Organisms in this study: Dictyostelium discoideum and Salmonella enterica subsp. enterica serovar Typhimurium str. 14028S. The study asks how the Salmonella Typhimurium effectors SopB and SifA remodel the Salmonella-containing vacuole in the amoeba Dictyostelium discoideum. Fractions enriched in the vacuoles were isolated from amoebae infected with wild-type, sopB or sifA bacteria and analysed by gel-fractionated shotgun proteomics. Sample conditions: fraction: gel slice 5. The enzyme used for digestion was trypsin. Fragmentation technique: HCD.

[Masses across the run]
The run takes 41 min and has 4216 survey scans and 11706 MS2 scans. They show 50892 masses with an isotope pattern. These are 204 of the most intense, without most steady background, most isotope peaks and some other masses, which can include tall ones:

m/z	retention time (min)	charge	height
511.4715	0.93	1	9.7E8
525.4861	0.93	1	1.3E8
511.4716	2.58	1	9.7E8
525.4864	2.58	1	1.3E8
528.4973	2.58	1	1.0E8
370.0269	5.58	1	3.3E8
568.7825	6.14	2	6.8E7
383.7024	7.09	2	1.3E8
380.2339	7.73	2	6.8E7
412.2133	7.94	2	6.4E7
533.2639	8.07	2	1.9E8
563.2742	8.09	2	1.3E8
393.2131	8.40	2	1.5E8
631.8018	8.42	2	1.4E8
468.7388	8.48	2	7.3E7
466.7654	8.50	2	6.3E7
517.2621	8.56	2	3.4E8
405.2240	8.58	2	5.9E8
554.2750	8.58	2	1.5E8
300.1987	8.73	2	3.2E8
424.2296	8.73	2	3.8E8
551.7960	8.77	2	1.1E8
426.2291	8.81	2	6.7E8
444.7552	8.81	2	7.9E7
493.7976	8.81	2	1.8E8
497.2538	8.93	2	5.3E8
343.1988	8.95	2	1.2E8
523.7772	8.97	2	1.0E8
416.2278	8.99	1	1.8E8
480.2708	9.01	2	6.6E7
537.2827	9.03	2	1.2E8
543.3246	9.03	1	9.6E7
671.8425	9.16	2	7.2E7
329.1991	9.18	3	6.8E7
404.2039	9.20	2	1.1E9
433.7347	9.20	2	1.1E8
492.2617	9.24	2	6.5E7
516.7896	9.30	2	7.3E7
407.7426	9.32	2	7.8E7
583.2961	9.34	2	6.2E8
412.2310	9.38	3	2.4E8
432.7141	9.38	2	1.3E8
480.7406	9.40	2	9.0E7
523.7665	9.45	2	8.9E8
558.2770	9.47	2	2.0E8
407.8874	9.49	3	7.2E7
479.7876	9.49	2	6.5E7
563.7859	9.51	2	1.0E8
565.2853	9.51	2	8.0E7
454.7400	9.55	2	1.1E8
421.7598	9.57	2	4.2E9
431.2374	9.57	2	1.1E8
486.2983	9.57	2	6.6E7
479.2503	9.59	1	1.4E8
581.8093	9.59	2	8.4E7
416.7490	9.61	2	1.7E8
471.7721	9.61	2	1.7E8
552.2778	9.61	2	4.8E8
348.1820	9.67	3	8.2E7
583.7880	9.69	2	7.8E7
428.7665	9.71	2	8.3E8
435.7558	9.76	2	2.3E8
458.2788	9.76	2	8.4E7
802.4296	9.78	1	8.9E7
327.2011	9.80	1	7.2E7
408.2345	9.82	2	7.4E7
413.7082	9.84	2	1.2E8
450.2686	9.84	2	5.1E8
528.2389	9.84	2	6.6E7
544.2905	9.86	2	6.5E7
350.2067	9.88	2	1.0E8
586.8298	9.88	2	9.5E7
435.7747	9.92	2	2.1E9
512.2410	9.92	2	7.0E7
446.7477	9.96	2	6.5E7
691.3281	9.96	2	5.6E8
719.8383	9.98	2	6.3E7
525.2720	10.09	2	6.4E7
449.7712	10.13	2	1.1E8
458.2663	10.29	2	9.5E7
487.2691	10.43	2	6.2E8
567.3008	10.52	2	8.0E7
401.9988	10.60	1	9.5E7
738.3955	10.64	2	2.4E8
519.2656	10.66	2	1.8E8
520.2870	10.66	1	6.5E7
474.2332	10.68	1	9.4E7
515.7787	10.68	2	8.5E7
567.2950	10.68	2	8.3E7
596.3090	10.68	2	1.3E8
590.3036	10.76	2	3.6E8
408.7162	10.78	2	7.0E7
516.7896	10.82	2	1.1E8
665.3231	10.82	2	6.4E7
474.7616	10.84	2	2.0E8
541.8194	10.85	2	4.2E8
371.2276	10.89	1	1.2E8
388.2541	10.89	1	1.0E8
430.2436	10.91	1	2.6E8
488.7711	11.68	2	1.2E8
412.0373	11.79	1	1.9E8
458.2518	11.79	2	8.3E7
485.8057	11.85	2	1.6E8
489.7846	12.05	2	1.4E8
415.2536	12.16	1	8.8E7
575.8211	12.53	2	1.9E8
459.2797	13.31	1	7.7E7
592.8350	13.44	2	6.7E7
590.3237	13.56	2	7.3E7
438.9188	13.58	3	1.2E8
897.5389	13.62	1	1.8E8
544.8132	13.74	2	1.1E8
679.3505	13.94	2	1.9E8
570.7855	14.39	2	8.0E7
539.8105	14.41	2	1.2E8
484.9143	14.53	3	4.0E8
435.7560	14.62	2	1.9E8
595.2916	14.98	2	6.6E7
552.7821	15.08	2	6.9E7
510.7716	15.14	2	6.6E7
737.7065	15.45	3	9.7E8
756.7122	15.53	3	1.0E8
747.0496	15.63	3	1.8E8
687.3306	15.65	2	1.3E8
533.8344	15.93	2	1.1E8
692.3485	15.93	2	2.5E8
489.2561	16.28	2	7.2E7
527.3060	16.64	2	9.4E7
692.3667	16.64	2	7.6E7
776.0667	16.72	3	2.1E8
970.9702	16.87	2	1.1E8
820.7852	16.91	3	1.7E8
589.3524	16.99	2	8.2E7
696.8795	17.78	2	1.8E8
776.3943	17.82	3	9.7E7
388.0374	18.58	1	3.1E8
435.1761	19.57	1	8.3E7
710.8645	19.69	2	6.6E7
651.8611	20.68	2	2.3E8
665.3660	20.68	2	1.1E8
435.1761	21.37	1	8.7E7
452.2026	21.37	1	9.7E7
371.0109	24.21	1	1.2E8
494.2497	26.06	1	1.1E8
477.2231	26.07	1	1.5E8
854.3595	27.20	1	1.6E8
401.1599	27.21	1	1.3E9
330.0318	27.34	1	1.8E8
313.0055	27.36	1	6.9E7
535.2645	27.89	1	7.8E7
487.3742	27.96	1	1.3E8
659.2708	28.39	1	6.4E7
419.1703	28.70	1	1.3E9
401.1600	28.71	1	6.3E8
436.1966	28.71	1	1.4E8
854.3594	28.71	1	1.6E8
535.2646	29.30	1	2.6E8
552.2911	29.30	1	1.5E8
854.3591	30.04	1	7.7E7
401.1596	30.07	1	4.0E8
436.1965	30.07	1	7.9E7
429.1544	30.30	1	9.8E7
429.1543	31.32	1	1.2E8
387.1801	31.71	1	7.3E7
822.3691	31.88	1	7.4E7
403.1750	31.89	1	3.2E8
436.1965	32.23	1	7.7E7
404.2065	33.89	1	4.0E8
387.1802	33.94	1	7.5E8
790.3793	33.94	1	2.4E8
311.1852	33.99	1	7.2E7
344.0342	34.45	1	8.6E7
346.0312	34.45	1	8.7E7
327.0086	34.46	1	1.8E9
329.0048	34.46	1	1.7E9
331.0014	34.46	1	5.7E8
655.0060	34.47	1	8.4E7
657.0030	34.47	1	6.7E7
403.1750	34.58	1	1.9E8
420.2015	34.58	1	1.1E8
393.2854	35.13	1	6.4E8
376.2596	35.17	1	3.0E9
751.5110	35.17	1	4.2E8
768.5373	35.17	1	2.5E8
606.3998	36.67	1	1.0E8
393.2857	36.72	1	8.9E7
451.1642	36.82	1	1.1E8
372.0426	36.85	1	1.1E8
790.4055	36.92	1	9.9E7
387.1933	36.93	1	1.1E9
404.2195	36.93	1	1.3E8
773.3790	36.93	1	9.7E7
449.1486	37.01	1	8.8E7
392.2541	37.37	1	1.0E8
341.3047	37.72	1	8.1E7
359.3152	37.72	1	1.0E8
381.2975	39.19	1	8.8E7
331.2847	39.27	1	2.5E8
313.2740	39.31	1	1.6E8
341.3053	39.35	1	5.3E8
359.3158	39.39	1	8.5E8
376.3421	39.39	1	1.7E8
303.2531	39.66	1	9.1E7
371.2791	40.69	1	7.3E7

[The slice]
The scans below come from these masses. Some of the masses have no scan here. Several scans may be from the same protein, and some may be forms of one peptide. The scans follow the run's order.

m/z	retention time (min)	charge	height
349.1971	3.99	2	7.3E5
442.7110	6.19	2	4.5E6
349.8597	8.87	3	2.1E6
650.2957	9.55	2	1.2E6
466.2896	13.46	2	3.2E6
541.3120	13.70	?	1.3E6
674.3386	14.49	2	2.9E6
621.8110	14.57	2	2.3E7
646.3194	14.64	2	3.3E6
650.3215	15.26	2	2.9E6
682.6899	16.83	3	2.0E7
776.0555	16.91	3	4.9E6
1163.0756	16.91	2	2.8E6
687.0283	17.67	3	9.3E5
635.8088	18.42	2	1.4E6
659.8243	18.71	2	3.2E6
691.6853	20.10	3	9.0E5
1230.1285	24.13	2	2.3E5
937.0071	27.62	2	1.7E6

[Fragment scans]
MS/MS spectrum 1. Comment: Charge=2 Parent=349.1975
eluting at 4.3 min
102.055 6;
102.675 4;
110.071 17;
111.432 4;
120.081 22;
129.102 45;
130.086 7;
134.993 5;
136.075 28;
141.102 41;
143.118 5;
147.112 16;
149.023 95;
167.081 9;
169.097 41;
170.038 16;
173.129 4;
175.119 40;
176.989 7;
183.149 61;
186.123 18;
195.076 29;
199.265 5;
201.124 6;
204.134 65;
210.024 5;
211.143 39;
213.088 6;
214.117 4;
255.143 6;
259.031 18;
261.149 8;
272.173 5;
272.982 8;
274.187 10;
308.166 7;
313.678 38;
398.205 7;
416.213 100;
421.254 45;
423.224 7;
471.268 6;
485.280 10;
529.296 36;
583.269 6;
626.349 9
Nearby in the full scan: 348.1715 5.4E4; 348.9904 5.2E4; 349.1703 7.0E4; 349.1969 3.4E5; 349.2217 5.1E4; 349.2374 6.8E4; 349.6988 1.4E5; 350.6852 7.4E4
Ranked matches:
  APLPDGK - 85%
  something else - 15%
Fragment annotation:
102.055 6 ?;
102.675 4 ?;
110.071 17 ?;
111.432 4 ?;
120.081 22 ?;
129.102 45 y1-H2O;
130.086 7 y1-NH3;
134.993 5 ?;
136.075 28 ?;
141.102 41 a2;
143.118 5 ?;
147.112 16 y1;
149.023 95 ?;
167.081 9 ?;
169.097 41 b2;
170.038 16 ?;
173.129 4 ?;
175.119 40 ?;
176.989 7 ?;
183.149 61 ?;
186.123 18 y2-H2O;
195.076 29 ?;
199.265 5 ?;
201.124 6 ?;
204.134 65 y2;
210.024 5 ?;
211.143 39 ?;
213.088 6 ?;
214.117 4 ?;
255.143 6 ?;
259.031 18 ?;
261.149 8 ?;
272.173 5 ?;
272.982 8 ?;
274.187 10 ?;
308.166 7 ?;
313.678 38 y6++;
398.205 7 y4-H2O;
416.213 100 y4;
421.254 45 ?;
423.224 7 int PLPD;
471.268 6 ?;
485.280 10 ?;
529.296 36 y5;
583.269 6 ?;
626.349 9 y6

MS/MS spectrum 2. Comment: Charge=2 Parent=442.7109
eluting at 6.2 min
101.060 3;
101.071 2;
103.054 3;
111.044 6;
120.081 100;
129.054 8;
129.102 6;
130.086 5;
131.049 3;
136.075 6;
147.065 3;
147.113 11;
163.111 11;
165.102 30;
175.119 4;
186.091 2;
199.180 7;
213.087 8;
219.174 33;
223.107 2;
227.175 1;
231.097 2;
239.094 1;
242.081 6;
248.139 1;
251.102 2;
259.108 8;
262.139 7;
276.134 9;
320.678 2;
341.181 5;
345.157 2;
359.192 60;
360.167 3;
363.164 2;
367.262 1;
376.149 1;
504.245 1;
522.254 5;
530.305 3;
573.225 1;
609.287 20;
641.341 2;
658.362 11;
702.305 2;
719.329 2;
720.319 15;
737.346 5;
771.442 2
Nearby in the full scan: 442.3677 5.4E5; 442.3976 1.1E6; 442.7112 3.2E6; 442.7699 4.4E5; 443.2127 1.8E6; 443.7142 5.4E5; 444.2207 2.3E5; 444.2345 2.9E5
Ranked matches:
  FQSYPDK - 95%
Fragment annotation:
101.060 3 ?;
101.071 2 imm(Q);
103.054 3 ?;
111.044 6 ?;
120.081 100 imm(F);
129.054 8 ?;
129.102 6 y1-H2O;
130.086 5 y1-NH3;
131.049 3 ?;
136.075 6 imm(Y);
147.065 3 ?;
147.113 11 y1;
163.111 11 ?;
165.102 30 ?;
175.119 4 ?;
186.091 2 ?;
199.180 7 ?;
213.087 8 int PD;
219.174 33 ?;
223.107 2 int SY-CO;
227.175 1 ?;
231.097 2 ?;
239.094 1 ?;
242.081 6 ?;
248.139 1 a2;
251.102 2 int SY;
259.108 8 b2-NH3;
262.139 7 y2;
276.134 9 b2;
320.678 2 ?;
341.181 5 y3-H2O;
345.157 2 b3-H2O;
359.192 60 y3;
360.167 3 y6-H2O++;
363.164 2 b3;
367.262 1 ?;
376.149 1 int YPD;
504.245 1 y4-H2O;
522.254 5 y4;
530.305 3 ?;
573.225 1 ?;
609.287 20 y5;
641.341 2 ?;
658.362 11 ?;
702.305 2 ?;
719.329 2 y6-H2O;
720.319 15 y6-NH3;
737.346 5 y6;
771.442 2 ?

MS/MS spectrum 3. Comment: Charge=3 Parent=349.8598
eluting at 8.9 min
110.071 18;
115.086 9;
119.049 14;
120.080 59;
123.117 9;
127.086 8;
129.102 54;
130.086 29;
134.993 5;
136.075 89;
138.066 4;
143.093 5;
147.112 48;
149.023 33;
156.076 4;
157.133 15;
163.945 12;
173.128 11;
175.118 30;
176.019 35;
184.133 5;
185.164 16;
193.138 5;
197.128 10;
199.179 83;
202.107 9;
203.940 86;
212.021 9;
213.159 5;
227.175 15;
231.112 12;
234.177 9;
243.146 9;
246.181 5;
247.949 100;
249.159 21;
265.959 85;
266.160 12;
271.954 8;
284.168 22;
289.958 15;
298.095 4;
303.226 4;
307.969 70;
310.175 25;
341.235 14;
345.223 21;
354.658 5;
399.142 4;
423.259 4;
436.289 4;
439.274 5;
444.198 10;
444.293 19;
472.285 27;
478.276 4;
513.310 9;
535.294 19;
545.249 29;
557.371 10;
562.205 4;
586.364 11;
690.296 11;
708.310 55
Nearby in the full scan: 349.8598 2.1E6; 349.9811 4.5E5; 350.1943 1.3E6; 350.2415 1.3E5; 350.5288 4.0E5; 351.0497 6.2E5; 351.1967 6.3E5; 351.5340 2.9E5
Ranked matches:
  LLIYTC(+57.02)HK - 98%
Fragment annotation:
110.071 18 imm(H);
115.086 9 ?;
119.049 14 ?;
120.080 59 ?;
123.117 9 ?;
127.086 8 ?;
129.102 54 y1-H2O;
130.086 29 y1-NH3;
134.993 5 ?;
136.075 89 imm(Y);
138.066 4 ?;
143.093 5 ?;
147.112 48 y1;
149.023 33 ?;
156.076 4 ?;
157.133 15 ?;
163.945 12 ?;
173.128 11 ?;
175.118 30 ?;
176.019 35 ?;
184.133 5 ?;
185.164 16 ?;
193.138 5 ?;
197.128 10 ?;
199.179 83 a2;
202.107 9 ?;
203.940 86 ?;
212.021 9 ?;
213.159 5 ?;
227.175 15 b2;
231.112 12 ?;
234.177 9 ?;
243.146 9 ?;
246.181 5 ?;
247.949 100 ?;
249.159 21 ?;
265.959 85 ?;
266.160 12 y2-H2O;
271.954 8 ?;
284.168 22 y2;
289.958 15 ?;
298.095 4 ?;
303.226 4 ?;
307.969 70 ?;
310.175 25 ?;
341.235 14 ?;
345.223 21 ?;
354.658 5 y5++;
399.142 4 int TC(+57.02)H;
423.259 4 ?;
436.289 4 ?;
439.274 5 ?;
444.198 10 y3;
444.293 19 ?;
472.285 27 ?;
478.276 4 ?;
513.310 9 ?;
535.294 19 ?;
545.249 29 y4;
557.371 10 ?;
562.205 4 int YTC(+57.02)H;
586.364 11 b5-H2O;
690.296 11 y5-H2O;
708.310 55 y5

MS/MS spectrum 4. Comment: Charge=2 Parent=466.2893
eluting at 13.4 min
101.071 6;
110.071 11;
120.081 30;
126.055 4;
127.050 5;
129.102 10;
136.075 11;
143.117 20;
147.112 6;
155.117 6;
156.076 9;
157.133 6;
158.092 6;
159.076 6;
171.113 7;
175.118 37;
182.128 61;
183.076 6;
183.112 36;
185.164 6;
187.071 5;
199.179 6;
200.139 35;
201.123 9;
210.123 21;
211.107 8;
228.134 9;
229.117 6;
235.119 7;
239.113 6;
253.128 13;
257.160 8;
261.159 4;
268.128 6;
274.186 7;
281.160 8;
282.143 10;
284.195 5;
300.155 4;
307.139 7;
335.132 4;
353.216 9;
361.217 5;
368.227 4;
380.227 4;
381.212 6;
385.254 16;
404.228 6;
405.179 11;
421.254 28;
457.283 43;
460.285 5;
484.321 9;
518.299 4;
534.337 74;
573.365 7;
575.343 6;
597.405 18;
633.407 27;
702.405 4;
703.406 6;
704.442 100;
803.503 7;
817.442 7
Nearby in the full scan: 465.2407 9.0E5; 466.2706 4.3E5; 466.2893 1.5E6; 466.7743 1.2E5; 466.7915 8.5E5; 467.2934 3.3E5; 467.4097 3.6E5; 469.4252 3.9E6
Ranked matches:
  QVAVLFVR - 99%
Fragment annotation:
101.071 6 a1;
110.071 11 ?;
120.081 30 imm(F);
126.055 4 ?;
127.050 5 ?;
129.102 10 ?;
136.075 11 ?;
143.117 20 int VA-CO;
147.112 6 ?;
155.117 6 ?;
156.076 9 ?;
157.133 6 ?;
158.092 6 y1-NH3;
159.076 6 ?;
171.113 7 int VA;
175.118 37 y1;
182.128 61 ?;
183.076 6 ?;
183.112 36 ?;
185.164 6 ?;
187.071 5 ?;
199.179 6 ?;
200.139 35 a2;
201.123 9 ?;
210.123 21 b2-H2O;
211.107 8 b2-NH3;
228.134 9 b2;
229.117 6 ?;
235.119 7 ?;
239.113 6 ?;
253.128 13 ?;
257.160 8 y2-NH3;
261.159 4 int LF;
268.128 6 ?;
274.186 7 y2;
281.160 8 b3-H2O;
282.143 10 b3-NH3;
284.195 5 int AVL;
300.155 4 ?;
307.139 7 ?;
335.132 4 ?;
353.216 9 ?;
361.217 5 ?;
368.227 4 ?;
380.227 4 b4-H2O;
381.212 6 b4-NH3;
385.254 16 ?;
404.228 6 y3-NH3;
405.179 11 ?;
421.254 28 y3;
457.283 43 precursor-H2O++;
460.285 5 ?;
484.321 9 ?;
518.299 4 ?;
534.337 74 y4;
573.365 7 ?;
575.343 6 ?;
597.405 18 ?;
633.407 27 y5;
702.405 4 ?;
703.406 6 ?;
704.442 100 y6;
803.503 7 y7;
817.442 7 ?

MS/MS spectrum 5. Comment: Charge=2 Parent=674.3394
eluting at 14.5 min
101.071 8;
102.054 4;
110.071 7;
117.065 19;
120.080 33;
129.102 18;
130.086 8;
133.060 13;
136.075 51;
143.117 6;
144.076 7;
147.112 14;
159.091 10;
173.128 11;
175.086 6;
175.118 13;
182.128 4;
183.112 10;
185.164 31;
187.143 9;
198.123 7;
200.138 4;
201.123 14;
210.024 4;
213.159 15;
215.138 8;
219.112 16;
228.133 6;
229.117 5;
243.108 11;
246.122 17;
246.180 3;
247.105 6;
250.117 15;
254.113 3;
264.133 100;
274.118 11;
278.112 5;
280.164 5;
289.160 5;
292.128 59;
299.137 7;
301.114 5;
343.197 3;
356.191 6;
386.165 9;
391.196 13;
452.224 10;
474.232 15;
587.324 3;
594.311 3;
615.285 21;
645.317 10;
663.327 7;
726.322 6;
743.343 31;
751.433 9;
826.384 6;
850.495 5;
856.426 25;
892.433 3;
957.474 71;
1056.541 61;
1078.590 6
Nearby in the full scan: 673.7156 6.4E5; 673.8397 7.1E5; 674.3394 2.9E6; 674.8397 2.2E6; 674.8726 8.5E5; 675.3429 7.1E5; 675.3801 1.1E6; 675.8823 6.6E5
Ranked matches:
  (+57.02)-SFVTLQYYNR - 65%
  something else - 35%
Fragment annotation:
101.071 8 imm(Q);
102.054 4 ?;
110.071 7 ?;
117.065 19 a1;
120.080 33 imm(F);
129.102 18 ?;
130.086 8 ?;
133.060 13 ?;
136.075 51 imm(Y);
143.117 6 ?;
144.076 7 ?;
147.112 14 ?;
159.091 10 ?;
173.128 11 int VT-CO;
175.086 6 ?;
175.118 13 y1;
182.128 4 ?;
183.112 10 int VT-H2O;
185.164 31 ?;
187.143 9 int TL-CO;
198.123 7 ?;
200.138 4 ?;
201.123 14 int VT;
210.024 4 ?;
213.159 15 ?;
215.138 8 int TL;
219.112 16 ?;
228.133 6 ?;
229.117 5 ?;
243.108 11 ?;
246.122 17 ?;
246.180 3 ?;
247.105 6 ?;
250.117 15 int YN-CO;
254.113 3 ?;
264.133 100 a2;
274.118 11 b2-H2O;
278.112 5 int YN;
280.164 5 ?;
289.160 5 y2;
292.128 59 b2;
299.137 7 ?;
301.114 5 ?;
343.197 3 int TLQ;
356.191 6 ?;
386.165 9 ?;
391.196 13 b3;
452.224 10 y3;
474.232 15 b4-H2O;
587.324 3 ?;
594.311 3 ?;
615.285 21 y4;
645.317 10 ?;
663.327 7 ?;
726.322 6 y5-NH3;
743.343 31 y5;
751.433 9 ?;
826.384 6 ?;
850.495 5 ?;
856.426 25 y6;
892.433 3 ?;
957.474 71 y7;
1056.541 61 y8;
1078.590 6 ?

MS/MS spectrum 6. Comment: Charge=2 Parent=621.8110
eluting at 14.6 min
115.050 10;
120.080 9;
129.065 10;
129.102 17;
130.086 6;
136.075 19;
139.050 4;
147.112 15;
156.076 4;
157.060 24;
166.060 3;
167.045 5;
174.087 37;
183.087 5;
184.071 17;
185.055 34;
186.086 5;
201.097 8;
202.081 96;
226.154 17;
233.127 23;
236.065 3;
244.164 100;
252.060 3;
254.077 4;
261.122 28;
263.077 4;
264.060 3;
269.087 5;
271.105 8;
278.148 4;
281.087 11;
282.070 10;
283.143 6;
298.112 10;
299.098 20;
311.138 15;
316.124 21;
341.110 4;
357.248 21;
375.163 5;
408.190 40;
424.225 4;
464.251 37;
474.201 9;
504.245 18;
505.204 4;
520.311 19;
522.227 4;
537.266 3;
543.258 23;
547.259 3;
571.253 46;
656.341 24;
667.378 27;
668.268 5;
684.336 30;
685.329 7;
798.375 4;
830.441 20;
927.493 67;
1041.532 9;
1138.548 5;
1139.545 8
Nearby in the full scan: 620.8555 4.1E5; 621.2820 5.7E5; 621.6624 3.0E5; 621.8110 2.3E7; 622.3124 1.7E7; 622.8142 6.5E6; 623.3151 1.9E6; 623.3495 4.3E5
Ranked matches:
  NSNPYFYLPK - 99%
Fragment annotation:
115.050 10 ?;
120.080 9 imm(F);
129.065 10 ?;
129.102 17 y1-H2O;
130.086 6 y1-NH3;
136.075 19 imm(Y);
139.050 4 ?;
147.112 15 y1;
156.076 4 ?;
157.060 24 ?;
166.060 3 ?;
167.045 5 ?;
174.087 37 a2;
183.087 5 ?;
184.071 17 b2-H2O;
185.055 34 b2-NH3;
186.086 5 ?;
201.097 8 ?;
202.081 96 b2;
226.154 17 y2-H2O;
233.127 23 int PY-CO;
236.065 3 ?;
244.164 100 y2;
252.060 3 ?;
254.077 4 ?;
261.122 28 int PY;
263.077 4 ?;
264.060 3 ?;
269.087 5 ?;
271.105 8 ?;
278.148 4 ?;
281.087 11 ?;
282.070 10 ?;
283.143 6 int YF-CO;
298.112 10 b3-H2O;
299.098 20 b3-NH3;
311.138 15 int YF;
316.124 21 b3;
341.110 4 ?;
357.248 21 y3;
375.163 5 int NPY;
408.190 40 int PYF;
424.225 4 ?;
464.251 37 y7++;
474.201 9 int YFY;
504.245 18 ?;
505.204 4 ?;
520.311 19 y4;
522.227 4 ?;
537.266 3 ?;
543.258 23 ?;
547.259 3 ?;
571.253 46 int PYFY;
656.341 24 ?;
667.378 27 y5;
668.268 5 ?;
684.336 30 int PYFYL;
685.329 7 ?;
798.375 4 ?;
830.441 20 y6;
927.493 67 y7;
1041.532 9 y8;
1138.548 5 ?;
1139.545 8 ?

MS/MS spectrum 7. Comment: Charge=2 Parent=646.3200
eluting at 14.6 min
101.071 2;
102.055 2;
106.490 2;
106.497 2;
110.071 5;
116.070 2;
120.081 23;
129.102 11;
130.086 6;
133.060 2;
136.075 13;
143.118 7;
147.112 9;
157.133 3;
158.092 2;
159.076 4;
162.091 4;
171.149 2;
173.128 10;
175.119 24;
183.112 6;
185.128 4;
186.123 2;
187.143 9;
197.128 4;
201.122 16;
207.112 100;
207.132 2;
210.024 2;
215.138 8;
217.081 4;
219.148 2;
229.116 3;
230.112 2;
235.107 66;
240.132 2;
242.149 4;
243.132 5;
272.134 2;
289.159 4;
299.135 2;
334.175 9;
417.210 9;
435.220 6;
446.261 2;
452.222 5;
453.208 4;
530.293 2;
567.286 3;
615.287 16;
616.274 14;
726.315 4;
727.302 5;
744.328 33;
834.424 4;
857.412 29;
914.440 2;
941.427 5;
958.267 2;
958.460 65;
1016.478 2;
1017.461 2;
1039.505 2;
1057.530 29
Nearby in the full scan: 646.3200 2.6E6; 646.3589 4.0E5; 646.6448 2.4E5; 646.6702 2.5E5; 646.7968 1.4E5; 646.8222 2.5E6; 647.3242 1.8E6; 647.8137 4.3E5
Ranked matches:
  SFVTLQ(+0.98)YYNR - 85%
  SFVTLQYYN(+0.98)R - 5%
Fragment annotation, assuming the first:
101.071 2 ?;
102.055 2 ?;
106.490 2 ?;
106.497 2 ?;
110.071 5 ?;
116.070 2 ?;
120.081 23 imm(F);
129.102 11 ?;
130.086 6 ?;
133.060 2 ?;
136.075 13 imm(Y);
143.118 7 ?;
147.112 9 ?;
157.133 3 ?;
158.092 2 y1-NH3;
159.076 4 ?;
162.091 4 ?;
171.149 2 ?;
173.128 10 int VT-CO;
175.119 24 y1;
183.112 6 int VT-H2O;
185.128 4 ?;
186.123 2 ?;
187.143 9 int TL-CO;
197.128 4 int TL-H2O;
201.122 16 int VT;
207.112 100 a2;
207.132 2 ?;
210.024 2 ?;
215.138 8 int TL;
217.081 4 ?;
219.148 2 ?;
229.116 3 ?;
230.112 2 ?;
235.107 66 b2;
240.132 2 ?;
242.149 4 ?;
243.132 5 int LQ(+0.98);
272.134 2 y2-NH3;
289.159 4 y2;
299.135 2 ?;
334.175 9 b3;
417.210 9 b4-H2O;
435.220 6 b4;
446.261 2 ?;
452.222 5 y3;
453.208 4 ?;
530.293 2 b5-H2O;
567.286 3 ?;
615.287 16 y4;
616.274 14 ?;
726.315 4 ?;
727.302 5 y5-NH3;
744.328 33 y5;
834.424 4 ?;
857.412 29 y6;
914.440 2 ?;
941.427 5 y7-NH3;
958.267 2 ?;
958.460 65 y7;
1016.478 2 ?;
1017.461 2 ?;
1039.505 2 ?;
1057.530 29 y8

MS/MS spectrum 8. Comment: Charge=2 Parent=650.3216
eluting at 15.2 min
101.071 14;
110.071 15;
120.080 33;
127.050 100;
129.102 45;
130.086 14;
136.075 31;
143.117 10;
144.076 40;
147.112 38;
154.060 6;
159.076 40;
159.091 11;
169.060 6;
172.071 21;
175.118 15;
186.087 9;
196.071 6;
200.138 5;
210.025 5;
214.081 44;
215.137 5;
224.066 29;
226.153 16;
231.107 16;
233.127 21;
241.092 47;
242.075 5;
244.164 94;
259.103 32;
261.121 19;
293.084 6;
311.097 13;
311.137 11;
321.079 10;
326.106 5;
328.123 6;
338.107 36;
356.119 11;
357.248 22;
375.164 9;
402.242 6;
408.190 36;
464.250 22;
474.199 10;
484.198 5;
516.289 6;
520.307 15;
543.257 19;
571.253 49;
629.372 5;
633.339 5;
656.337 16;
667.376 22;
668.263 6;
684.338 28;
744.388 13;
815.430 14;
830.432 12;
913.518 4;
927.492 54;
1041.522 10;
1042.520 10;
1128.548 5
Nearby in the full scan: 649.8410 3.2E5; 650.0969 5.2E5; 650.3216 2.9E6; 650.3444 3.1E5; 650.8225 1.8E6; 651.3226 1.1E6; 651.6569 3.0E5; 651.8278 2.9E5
Compared with scan 6, this peptide measures about 57.02 Da heavier. Shared peaks include that scan's y1, y2, y3, y4, y5, y6, y7 and y7++. Shifted by that mass: that scan's b2 to 259.10.
Ranked matches:
  (+57.02)-NSNPYFYLPK - 80%
  something else - 20%
Fragment annotation:
101.071 14 ?;
110.071 15 ?;
120.080 33 imm(F);
127.050 100 ?;
129.102 45 y1-H2O;
130.086 14 y1-NH3;
136.075 31 imm(Y);
143.117 10 ?;
144.076 40 a1;
147.112 38 y1;
154.060 6 ?;
159.076 40 ?;
159.091 11 ?;
169.060 6 ?;
172.071 21 b1;
175.118 15 ?;
186.087 9 ?;
196.071 6 ?;
200.138 5 ?;
210.025 5 ?;
214.081 44 ?;
215.137 5 ?;
224.066 29 ?;
226.153 16 y2-H2O;
231.107 16 a2;
233.127 21 int PY-CO;
241.092 47 b2-H2O;
242.075 5 b2-NH3;
244.164 94 y2;
259.103 32 b2;
261.121 19 int PY;
293.084 6 ?;
311.097 13 ?;
311.137 11 int YF;
321.079 10 ?;
326.106 5 ?;
328.123 6 ?;
338.107 36 ?;
356.119 11 b3-NH3;
357.248 22 y3;
375.164 9 int NPY;
402.242 6 ?;
408.190 36 int PYF;
464.250 22 y7++;
474.199 10 int YFY;
484.198 5 ?;
516.289 6 ?;
520.307 15 y4;
543.257 19 ?;
571.253 49 int PYFY;
629.372 5 ?;
633.339 5 ?;
656.337 16 ?;
667.376 22 y5;
668.263 6 ?;
684.338 28 int PYFYL;
744.388 13 ?;
815.430 14 ?;
830.432 12 y6;
913.518 4 ?;
927.492 54 y7;
1041.522 10 ?;
1042.520 10 ?;
1128.548 5 ?

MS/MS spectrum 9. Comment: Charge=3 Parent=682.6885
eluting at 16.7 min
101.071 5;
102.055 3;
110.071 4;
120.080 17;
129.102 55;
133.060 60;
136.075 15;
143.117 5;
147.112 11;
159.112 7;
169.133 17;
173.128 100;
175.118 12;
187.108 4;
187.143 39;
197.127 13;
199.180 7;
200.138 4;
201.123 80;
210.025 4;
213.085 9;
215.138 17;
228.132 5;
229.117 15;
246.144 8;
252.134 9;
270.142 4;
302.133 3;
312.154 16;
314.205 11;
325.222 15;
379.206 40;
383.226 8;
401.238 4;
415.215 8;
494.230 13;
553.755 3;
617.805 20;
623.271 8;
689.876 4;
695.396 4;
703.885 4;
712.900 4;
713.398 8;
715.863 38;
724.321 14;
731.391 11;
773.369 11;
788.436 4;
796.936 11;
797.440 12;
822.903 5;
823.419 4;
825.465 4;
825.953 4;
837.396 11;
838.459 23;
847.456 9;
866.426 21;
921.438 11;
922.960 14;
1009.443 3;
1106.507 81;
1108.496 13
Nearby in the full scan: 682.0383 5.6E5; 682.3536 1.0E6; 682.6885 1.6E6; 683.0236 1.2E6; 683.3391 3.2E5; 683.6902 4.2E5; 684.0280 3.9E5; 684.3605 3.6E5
Ranked matches:
  SLLSVDPVKPGDITEDGFR isolated at M+1 - 99%
Fragment annotation:
101.071 5 ?;
102.055 3 imm(E);
110.071 4 ?;
120.080 17 imm(F);
129.102 55 ?;
133.060 60 ?;
136.075 15 ?;
143.117 5 ?;
147.112 11 ?;
159.112 7 int SV-CO;
169.133 17 int PV-CO;
173.128 100 a2;
175.118 12 y1;
187.108 4 int SV;
187.143 39 int IT-CO;
197.127 13 int PV;
199.180 7 ?;
200.138 4 ?;
201.123 80 b2;
210.025 4 ?;
213.085 9 int DP;
215.138 17 int IT;
228.132 5 ?;
229.117 15 int DI;
246.144 8 ?;
252.134 9 ?;
270.142 4 ?;
302.133 3 int SVD;
312.154 16 int VDP;
314.205 11 b3;
325.222 15 int PVK;
379.206 40 y3;
383.226 8 b4-H2O;
401.238 4 b4;
415.215 8 int LSVD;
494.230 13 y4;
553.755 3 y10++;
617.805 20 y11++;
623.271 8 y5;
689.876 4 ?;
695.396 4 ?;
703.885 4 ?;
712.900 4 ?;
713.398 8 ?;
715.863 38 y13++;
724.321 14 y6;
731.391 11 ?;
773.369 11 y14++;
788.436 4 ?;
796.936 11 ?;
797.440 12 ?;
822.903 5 y15++;
823.419 4 ?;
825.465 4 ?;
825.953 4 ?;
837.396 11 y7;
838.459 23 ?;
847.456 9 ?;
866.426 21 y16++;
921.438 11 ?;
922.960 14 y17++;
1009.443 3 y9;
1106.507 81 y10;
1108.496 13 ?

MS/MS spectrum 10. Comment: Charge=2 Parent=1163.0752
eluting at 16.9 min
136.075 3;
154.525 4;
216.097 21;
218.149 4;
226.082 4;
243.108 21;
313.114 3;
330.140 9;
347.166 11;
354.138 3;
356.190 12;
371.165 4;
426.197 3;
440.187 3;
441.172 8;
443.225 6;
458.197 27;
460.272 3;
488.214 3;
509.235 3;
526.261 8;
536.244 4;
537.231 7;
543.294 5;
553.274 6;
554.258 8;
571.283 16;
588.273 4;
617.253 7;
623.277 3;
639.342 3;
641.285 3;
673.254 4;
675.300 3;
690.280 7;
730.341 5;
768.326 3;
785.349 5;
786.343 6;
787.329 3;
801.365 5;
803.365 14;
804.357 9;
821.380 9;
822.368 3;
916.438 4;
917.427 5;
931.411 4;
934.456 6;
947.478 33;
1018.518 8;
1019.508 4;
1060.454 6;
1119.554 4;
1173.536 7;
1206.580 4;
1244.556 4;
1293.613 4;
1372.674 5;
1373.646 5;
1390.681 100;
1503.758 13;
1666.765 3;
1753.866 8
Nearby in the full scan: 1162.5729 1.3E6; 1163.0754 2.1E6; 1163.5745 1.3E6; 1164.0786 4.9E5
Ranked matches:
  SQNQISYIPSSTAPNFEEIAK isolated at M+1 - 99%
Fragment annotation:
136.075 3 imm(Y);
154.525 4 ?;
216.097 21 b2;
218.149 4 y2;
226.082 4 ?;
243.108 21 int QN;
313.114 3 b3-NH3;
330.140 9 b3;
347.166 11 ?;
354.138 3 ?;
356.190 12 int NQI;
371.165 4 int QNQ;
426.197 3 ?;
440.187 3 b4-H2O;
441.172 8 b4-NH3;
443.225 6 int NQIS;
458.197 27 b4;
460.272 3 y4;
488.214 3 int PNFE;
509.235 3 ?;
526.261 8 ?;
536.244 4 ?;
537.231 7 ?;
543.294 5 ?;
553.274 6 b5-H2O;
554.258 8 b5-NH3;
571.283 16 b5;
588.273 4 ?;
617.253 7 int PNFEE;
623.277 3 ?;
639.342 3 ?;
641.285 3 b6-NH3;
673.254 4 ?;
675.300 3 ?;
690.280 7 ?;
730.341 5 int PNFEEI;
768.326 3 ?;
785.349 5 ?;
786.343 6 ?;
787.329 3 ?;
801.365 5 ?;
803.365 14 b7-H2O;
804.357 9 b7-NH3;
821.380 9 b7;
822.368 3 ?;
916.438 4 b8-H2O;
917.427 5 b8-NH3;
931.411 4 ?;
934.456 6 b8;
947.478 33 y8;
1018.518 8 y9;
1019.508 4 ?;
1060.454 6 ?;
1119.554 4 y10;
1173.536 7 ?;
1206.580 4 y11;
1244.556 4 ?;
1293.613 4 y12;
1372.674 5 y13-H2O;
1373.646 5 y13-NH3;
1390.681 100 y13;
1503.758 13 y14;
1666.765 3 ?;
1753.866 8 y16

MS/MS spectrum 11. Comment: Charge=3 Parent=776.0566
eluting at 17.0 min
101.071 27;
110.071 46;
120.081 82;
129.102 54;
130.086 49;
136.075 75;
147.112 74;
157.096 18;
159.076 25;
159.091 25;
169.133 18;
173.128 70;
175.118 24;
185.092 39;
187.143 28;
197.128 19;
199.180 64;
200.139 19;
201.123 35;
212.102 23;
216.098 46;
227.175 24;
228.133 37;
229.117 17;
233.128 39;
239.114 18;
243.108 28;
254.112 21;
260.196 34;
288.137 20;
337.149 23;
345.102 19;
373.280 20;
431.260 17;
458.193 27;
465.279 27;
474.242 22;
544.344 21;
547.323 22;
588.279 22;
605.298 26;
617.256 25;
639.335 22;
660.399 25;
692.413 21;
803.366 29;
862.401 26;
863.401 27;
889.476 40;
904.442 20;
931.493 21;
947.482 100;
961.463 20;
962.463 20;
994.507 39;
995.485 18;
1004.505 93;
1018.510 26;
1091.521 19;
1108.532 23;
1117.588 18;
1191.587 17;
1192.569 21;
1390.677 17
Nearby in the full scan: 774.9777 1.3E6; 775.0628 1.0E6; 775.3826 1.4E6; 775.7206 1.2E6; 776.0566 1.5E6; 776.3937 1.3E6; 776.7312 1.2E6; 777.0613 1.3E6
Ranked matches:
  SQNQISYIPSSTAPNFEEIAK isolated at M+2 - 90%
Fragment annotation:
101.071 27 imm(Q);
110.071 46 ?;
120.081 82 imm(F);
129.102 54 y1-H2O;
130.086 49 y1-NH3;
136.075 75 imm(Y);
147.112 74 y1;
157.096 18 ?;
159.076 25 ?;
159.091 25 ?;
169.133 18 ?;
173.128 70 ?;
175.118 24 ?;
185.092 39 ?;
187.143 28 ?;
197.128 19 ?;
199.180 64 ?;
200.139 19 y2-H2O;
201.123 35 y2-NH3;
212.102 23 ?;
216.098 46 b2;
227.175 24 ?;
228.133 37 ?;
229.117 17 ?;
233.128 39 ?;
239.114 18 ?;
243.108 28 ?;
254.112 21 ?;
260.196 34 ?;
288.137 20 ?;
337.149 23 ?;
345.102 19 ?;
373.280 20 ?;
431.260 17 ?;
458.193 27 b4;
465.279 27 ?;
474.242 22 y8++;
544.344 21 ?;
547.323 22 ?;
588.279 22 ?;
605.298 26 ?;
617.256 25 int PNFEE;
639.335 22 ?;
660.399 25 ?;
692.413 21 ?;
803.366 29 b7-H2O;
862.401 26 ?;
863.401 27 ?;
889.476 40 ?;
904.442 20 ?;
931.493 21 ?;
947.482 100 y8;
961.463 20 ?;
962.463 20 ?;
994.507 39 ?;
995.485 18 ?;
1004.505 93 ?;
1018.510 26 y9;
1091.521 19 ?;
1108.532 23 ?;
1117.588 18 ?;
1191.587 17 ?;
1192.569 21 ?;
1390.677 17 y13

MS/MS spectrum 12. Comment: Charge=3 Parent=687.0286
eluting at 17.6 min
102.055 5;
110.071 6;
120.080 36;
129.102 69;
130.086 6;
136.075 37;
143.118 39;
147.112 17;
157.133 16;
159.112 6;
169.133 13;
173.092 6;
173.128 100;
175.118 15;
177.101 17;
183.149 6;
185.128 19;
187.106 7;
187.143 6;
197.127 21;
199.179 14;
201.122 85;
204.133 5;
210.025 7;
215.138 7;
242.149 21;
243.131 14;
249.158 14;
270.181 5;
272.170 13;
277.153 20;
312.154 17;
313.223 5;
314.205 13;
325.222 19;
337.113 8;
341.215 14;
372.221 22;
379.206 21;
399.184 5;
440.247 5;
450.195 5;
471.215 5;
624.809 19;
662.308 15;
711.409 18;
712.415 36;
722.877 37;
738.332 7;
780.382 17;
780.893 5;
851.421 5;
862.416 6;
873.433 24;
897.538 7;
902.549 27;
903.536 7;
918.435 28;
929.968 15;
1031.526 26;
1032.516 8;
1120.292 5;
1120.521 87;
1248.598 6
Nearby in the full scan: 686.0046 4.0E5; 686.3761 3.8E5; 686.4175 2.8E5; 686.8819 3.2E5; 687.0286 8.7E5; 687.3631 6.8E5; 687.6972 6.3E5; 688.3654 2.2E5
Ranked matches:
  SLLSVDPVKPGDITE(+14.02)DGFR - 85%
  something else - 15%
Fragment annotation:
102.055 5 ?;
110.071 6 ?;
120.080 36 imm(F);
129.102 69 ?;
130.086 6 ?;
136.075 37 ?;
143.118 39 ?;
147.112 17 ?;
157.133 16 ?;
159.112 6 int SV-CO;
169.133 13 int PV-CO;
173.092 6 ?;
173.128 100 a2;
175.118 15 y1;
177.101 17 ?;
183.149 6 ?;
185.128 19 ?;
187.106 7 int SV;
187.143 6 int IT-CO;
197.127 21 int PV;
199.179 14 ?;
201.122 85 b2;
204.133 5 ?;
210.025 7 ?;
215.138 7 int IT;
242.149 21 ?;
243.131 14 ?;
249.158 14 ?;
270.181 5 ?;
272.170 13 ?;
277.153 20 ?;
312.154 17 int VDP;
313.223 5 ?;
314.205 13 b3;
325.222 19 int PVK;
337.113 8 ?;
341.215 14 ?;
372.221 22 ?;
379.206 21 y3;
399.184 5 int SVDP;
440.247 5 int DPVK;
450.195 5 ?;
471.215 5 ?;
624.809 19 y11++;
662.308 15 ?;
711.409 18 ?;
712.415 36 ?;
722.877 37 y13++;
738.332 7 y6;
780.382 17 y14++;
780.893 5 ?;
851.421 5 y7;
862.416 6 ?;
873.433 24 y16++;
897.538 7 ?;
902.549 27 ?;
903.536 7 ?;
918.435 28 ?;
929.968 15 y17++;
1031.526 26 ?;
1032.516 8 ?;
1120.292 5 ?;
1120.521 87 y10;
1248.598 6 y11

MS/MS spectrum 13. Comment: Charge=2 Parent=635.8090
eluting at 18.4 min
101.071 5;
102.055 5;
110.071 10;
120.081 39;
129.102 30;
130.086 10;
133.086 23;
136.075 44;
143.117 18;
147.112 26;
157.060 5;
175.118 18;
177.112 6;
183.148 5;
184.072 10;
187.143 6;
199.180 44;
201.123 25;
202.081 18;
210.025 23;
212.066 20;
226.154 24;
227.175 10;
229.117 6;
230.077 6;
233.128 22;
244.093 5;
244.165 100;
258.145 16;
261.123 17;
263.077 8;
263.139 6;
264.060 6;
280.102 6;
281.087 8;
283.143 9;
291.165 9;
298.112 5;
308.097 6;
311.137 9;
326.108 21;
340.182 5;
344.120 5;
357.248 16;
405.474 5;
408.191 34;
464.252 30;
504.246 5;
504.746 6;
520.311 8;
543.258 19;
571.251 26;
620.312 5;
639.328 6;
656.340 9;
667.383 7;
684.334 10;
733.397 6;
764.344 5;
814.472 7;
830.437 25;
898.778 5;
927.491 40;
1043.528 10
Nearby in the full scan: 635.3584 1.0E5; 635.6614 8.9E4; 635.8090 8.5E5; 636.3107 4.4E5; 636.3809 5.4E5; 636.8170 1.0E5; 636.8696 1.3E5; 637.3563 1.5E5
Compared with scan 6, the neutral mass is about 28.00 Da heavier. The peaks in common include that scan's y1, y2, y3, y4, y5, y6, y7 and y7++. Shifted by that mass: that scan's b2 to 230.08, b3 to 344.12.
Ranked matches:
  (+27.99)-NSNPYFYLPK - 75%
  NS(+27.99)NPYFYLPK - 10%
  something else - 15%
Fragment annotation, assuming the first:
101.071 5 ?;
102.055 5 ?;
110.071 10 ?;
120.081 39 imm(F);
129.102 30 y1-H2O;
130.086 10 y1-NH3;
133.086 23 ?;
136.075 44 imm(Y);
143.117 18 ?;
147.112 26 y1;
157.060 5 ?;
175.118 18 ?;
177.112 6 ?;
183.148 5 ?;
184.072 10 ?;
187.143 6 ?;
199.180 44 ?;
201.123 25 ?;
202.081 18 a2;
210.025 23 ?;
212.066 20 b2-H2O;
226.154 24 y2-H2O;
227.175 10 ?;
229.117 6 ?;
230.077 6 b2;
233.128 22 int PY-CO;
244.093 5 ?;
244.165 100 y2;
258.145 16 ?;
261.123 17 int PY;
263.077 8 ?;
263.139 6 ?;
264.060 6 ?;
280.102 6 ?;
281.087 8 ?;
283.143 9 int YF-CO;
291.165 9 ?;
298.112 5 ?;
308.097 6 ?;
311.137 9 int YF;
326.108 21 b3-H2O;
340.182 5 ?;
344.120 5 b3;
357.248 16 y3;
405.474 5 ?;
408.191 34 int PYF;
464.252 30 y7++;
504.246 5 ?;
504.746 6 ?;
520.311 8 y4;
543.258 19 ?;
571.251 26 int PYFY;
620.312 5 ?;
639.328 6 ?;
656.340 9 ?;
667.383 7 y5;
684.334 10 int PYFYL;
733.397 6 ?;
764.344 5 ?;
814.472 7 ?;
830.437 25 y6;
898.778 5 ?;
927.491 40 y7;
1043.528 10 ?

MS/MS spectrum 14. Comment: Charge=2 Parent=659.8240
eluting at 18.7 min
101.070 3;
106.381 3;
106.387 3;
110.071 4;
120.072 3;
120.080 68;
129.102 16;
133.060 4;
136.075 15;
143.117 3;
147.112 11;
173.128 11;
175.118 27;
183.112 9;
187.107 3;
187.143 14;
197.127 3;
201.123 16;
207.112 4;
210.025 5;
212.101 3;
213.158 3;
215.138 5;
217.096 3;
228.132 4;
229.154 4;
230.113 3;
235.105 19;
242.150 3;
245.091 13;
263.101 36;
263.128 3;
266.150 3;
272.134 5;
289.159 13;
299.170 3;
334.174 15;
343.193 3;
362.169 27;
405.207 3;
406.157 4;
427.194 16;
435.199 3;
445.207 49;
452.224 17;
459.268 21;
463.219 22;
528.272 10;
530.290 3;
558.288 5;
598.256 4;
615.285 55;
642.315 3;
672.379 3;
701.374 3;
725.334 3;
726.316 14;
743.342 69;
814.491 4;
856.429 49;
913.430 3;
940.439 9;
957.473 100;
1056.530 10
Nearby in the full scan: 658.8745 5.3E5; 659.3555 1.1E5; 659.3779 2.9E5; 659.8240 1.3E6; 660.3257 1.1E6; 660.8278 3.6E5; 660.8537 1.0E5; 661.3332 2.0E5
Compared with scan 7, the neutral mass is about 27.01 Da heavier. The peaks in common include that scan's y1, y2, y3 and y4.
Ranked matches:
  (+27.99)-SFVTLQYYNR - 90%
Fragment annotation:
101.070 3 imm(Q);
106.381 3 ?;
106.387 3 ?;
110.071 4 ?;
120.072 3 ?;
120.080 68 imm(F);
129.102 16 ?;
133.060 4 ?;
136.075 15 imm(Y);
143.117 3 ?;
147.112 11 ?;
173.128 11 int VT-CO;
175.118 27 y1;
183.112 9 int VT-H2O;
187.107 3 ?;
187.143 14 int TL-CO;
197.127 3 int TL-H2O;
201.123 16 int VT;
207.112 4 ?;
210.025 5 ?;
212.101 3 ?;
213.158 3 ?;
215.138 5 int TL;
217.096 3 ?;
228.132 4 ?;
229.154 4 ?;
230.113 3 ?;
235.105 19 a2;
242.150 3 int LQ;
245.091 13 b2-H2O;
263.101 36 b2;
263.128 3 ?;
266.150 3 ?;
272.134 5 y2-NH3;
289.159 13 y2;
299.170 3 ?;
334.174 15 a3;
343.193 3 int TLQ;
362.169 27 b3;
405.207 3 ?;
406.157 4 ?;
427.194 16 ?;
435.199 3 y3-NH3;
445.207 49 b4-H2O;
452.224 17 y3;
459.268 21 ?;
463.219 22 b4;
528.272 10 ?;
530.290 3 ?;
558.288 5 b5-H2O;
598.256 4 y4-NH3;
615.285 55 y4;
642.315 3 ?;
672.379 3 ?;
701.374 3 ?;
725.334 3 ?;
726.316 14 y5-NH3;
743.342 69 y5;
814.491 4 ?;
856.429 49 y6;
913.430 3 ?;
940.439 9 y7-NH3;
957.473 100 y7;
1056.530 10 ?

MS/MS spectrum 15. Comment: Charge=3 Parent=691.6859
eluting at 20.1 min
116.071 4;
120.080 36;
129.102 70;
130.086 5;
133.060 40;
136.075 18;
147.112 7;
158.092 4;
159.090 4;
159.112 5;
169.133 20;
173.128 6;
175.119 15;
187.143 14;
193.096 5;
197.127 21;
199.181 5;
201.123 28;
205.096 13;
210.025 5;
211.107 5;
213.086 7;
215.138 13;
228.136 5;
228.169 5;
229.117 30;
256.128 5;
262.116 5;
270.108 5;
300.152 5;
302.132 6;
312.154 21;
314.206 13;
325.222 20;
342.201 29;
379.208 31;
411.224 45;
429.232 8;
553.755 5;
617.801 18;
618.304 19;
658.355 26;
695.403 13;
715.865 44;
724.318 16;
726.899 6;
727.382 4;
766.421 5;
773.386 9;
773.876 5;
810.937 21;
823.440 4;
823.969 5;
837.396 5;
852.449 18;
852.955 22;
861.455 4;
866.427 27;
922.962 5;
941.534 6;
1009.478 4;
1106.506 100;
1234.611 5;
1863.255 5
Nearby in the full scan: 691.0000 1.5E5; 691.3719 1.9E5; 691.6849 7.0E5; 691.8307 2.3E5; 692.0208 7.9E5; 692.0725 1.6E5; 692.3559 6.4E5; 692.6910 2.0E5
Ranked matches:
  (+27.99)-SLLSVDPVKPGDITEDGFR - 75%
  S(+27.99)LLSVDPVKPGDITEDGFR - 15%
Fragment annotation, assuming the first:
116.071 4 ?;
120.080 36 imm(F);
129.102 70 ?;
130.086 5 ?;
133.060 40 ?;
136.075 18 ?;
147.112 7 ?;
158.092 4 y1-NH3;
159.090 4 ?;
159.112 5 ?;
169.133 20 int PV-CO;
173.128 6 ?;
175.119 15 y1;
187.143 14 int IT-CO;
193.096 5 ?;
197.127 21 int PV;
199.181 5 ?;
201.123 28 a2;
205.096 13 int GF;
210.025 5 ?;
211.107 5 b2-H2O;
213.086 7 int DP;
215.138 13 int IT;
228.136 5 ?;
228.169 5 int VK;
229.117 30 b2;
256.128 5 ?;
262.116 5 ?;
270.108 5 int PGD;
300.152 5 ?;
302.132 6 int SVD;
312.154 21 int VDP;
314.206 13 a3;
325.222 20 int PVK;
342.201 29 b3;
379.208 31 y3;
411.224 45 b4-H2O;
429.232 8 b4;
553.755 5 y10++;
617.801 18 y11++;
618.304 19 y11++ M+1;
658.355 26 ?;
695.403 13 ?;
715.865 44 y13++;
724.318 16 y6;
726.899 6 ?;
727.382 4 ?;
766.421 5 ?;
773.386 9 y14++;
773.876 5 ?;
810.937 21 ?;
823.440 4 ?;
823.969 5 ?;
837.396 5 y7;
852.449 18 ?;
852.955 22 ?;
861.455 4 ?;
866.427 27 y16++;
922.962 5 y17++;
941.534 6 ?;
1009.478 4 ?;
1106.506 100 y10;
1234.611 5 y11;
1863.255 5 ?

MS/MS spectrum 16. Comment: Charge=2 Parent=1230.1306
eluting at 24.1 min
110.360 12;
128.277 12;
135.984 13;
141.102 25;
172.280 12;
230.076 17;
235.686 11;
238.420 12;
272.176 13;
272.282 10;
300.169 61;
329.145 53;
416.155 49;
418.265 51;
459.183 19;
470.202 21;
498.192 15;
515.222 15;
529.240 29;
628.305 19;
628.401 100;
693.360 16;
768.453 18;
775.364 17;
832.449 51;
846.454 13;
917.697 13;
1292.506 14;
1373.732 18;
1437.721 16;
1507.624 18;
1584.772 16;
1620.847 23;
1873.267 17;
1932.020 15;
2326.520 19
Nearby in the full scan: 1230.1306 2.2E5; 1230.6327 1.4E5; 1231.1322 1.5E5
Ranked matches:
  LWNDVFVFSQNYLGM(+15.99)PIGTIK isolated at M+1 - 90%
Fragment annotation:
110.360 12 ?;
128.277 12 ?;
135.984 13 ?;
141.102 25 ?;
172.280 12 ?;
230.076 17 int ND;
235.686 11 ?;
238.420 12 ?;
272.176 13 a2;
272.282 10 ?;
300.169 61 b2;
329.145 53 int NDV;
416.155 49 int WND;
418.265 51 y4;
459.183 19 ?;
470.202 21 ?;
498.192 15 ?;
515.222 15 int WNDV;
529.240 29 b4;
628.305 19 b5;
628.401 100 y6;
693.360 16 ?;
768.453 18 y8-CH4SO;
775.364 17 b6;
832.449 51 y8;
846.454 13 ?;
917.697 13 ?;
1292.506 14 ?;
1373.732 18 y13-CH4SO;
1437.721 16 y13;
1507.624 18 ?;
1584.772 16 y14;
1620.847 23 ?;
1873.267 17 ?;
1932.020 15 ?;
2326.520 19 ?

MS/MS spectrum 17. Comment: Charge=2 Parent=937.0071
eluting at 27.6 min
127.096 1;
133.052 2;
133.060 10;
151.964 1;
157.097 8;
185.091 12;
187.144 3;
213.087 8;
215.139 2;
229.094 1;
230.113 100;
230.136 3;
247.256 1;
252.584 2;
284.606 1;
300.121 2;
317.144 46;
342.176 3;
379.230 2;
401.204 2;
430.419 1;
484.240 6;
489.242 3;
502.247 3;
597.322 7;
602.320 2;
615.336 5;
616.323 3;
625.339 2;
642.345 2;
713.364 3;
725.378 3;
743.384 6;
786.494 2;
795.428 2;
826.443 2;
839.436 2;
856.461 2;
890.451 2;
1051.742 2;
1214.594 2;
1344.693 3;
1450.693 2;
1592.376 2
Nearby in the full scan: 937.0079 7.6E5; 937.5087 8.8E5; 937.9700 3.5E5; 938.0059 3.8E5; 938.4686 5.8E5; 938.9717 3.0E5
Ranked matches:
  TLTDAIQIFNNLIVSPN - 99%
Fragment annotation:
127.096 1 ?;
133.052 2 ?;
133.060 10 y1;
151.964 1 ?;
157.097 8 int SP-CO;
185.091 12 int SP;
187.144 3 a2;
213.087 8 y2-NH3;
215.139 2 b2;
229.094 1 int NN;
230.113 100 y2;
230.136 3 ?;
247.256 1 ?;
252.584 2 ?;
284.606 1 ?;
300.121 2 y3-NH3;
317.144 46 y3;
342.176 3 int NNL;
379.230 2 ?;
401.204 2 int LTDA;
430.419 1 ?;
484.240 6 b5-H2O;
489.242 3 int IFNN;
502.247 3 b5;
597.322 7 b6-H2O;
602.320 2 ?;
615.336 5 b6;
616.323 3 ?;
625.339 2 ?;
642.345 2 ?;
713.364 3 ?;
725.378 3 b7-H2O;
743.384 6 b7;
786.494 2 ?;
795.428 2 ?;
826.443 2 ?;
839.436 2 b8-NH3;
856.461 2 b8;
890.451 2 ?;
1051.742 2 ?;
1214.594 2 b11-NH3;
1344.693 3 b12;
1450.693 2 ?;
1592.376 2 ?

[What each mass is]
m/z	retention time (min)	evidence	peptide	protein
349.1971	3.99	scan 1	APLPDGK	masA
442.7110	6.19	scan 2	FQSYPDK	masA
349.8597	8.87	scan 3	LLIYTC(+57.02)HK	masA
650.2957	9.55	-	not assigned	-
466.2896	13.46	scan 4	QVAVLFVR	masA
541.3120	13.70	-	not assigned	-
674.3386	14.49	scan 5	(+57.02)-SFVTLQYYNR (uncertain)	masA, if the peptide is right
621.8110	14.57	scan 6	NSNPYFYLPK	masA
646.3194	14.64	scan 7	SFVTLQ(+0.98)YYNR (site uncertain)	masA
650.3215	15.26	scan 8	(+57.02)-NSNPYFYLPK (uncertain)	masA, if the peptide is right
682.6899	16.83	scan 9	SLLSVDPVKPGDITEDGFR isolated at M+1	masA
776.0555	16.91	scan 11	SQNQISYIPSSTAPNFEEIAK isolated at M+2	masA
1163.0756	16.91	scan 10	SQNQISYIPSSTAPNFEEIAK isolated at M+1	masA
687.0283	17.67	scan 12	SLLSVDPVKPGDITE(+14.02)DGFR	masA
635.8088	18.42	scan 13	(+27.99)-NSNPYFYLPK (site uncertain)	masA
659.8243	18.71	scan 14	(+27.99)-SFVTLQYYNR	masA
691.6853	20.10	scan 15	(+27.99)-SLLSVDPVKPGDITEDGFR (site uncertain)	masA
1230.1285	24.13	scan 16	LWNDVFVFSQNYLGM(+15.99)PIGTIK isolated at M+1	masA
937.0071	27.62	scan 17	TLTDAIQIFNNLIVSPN	masA

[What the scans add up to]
- Scans 1, 2, 3, 4, 6, 7, 9, 10, 11, 12, 13, 14, 15, 16 and 17: 10 peptides of Malate synthase (masA, Q8T2K9). These scans cover residues 155-162, 202-211, 220-240, 283-289, 310-317, 382-421, 468-484 and 502-518 of its 543 residues. Scans 5 and 8 may belong here too.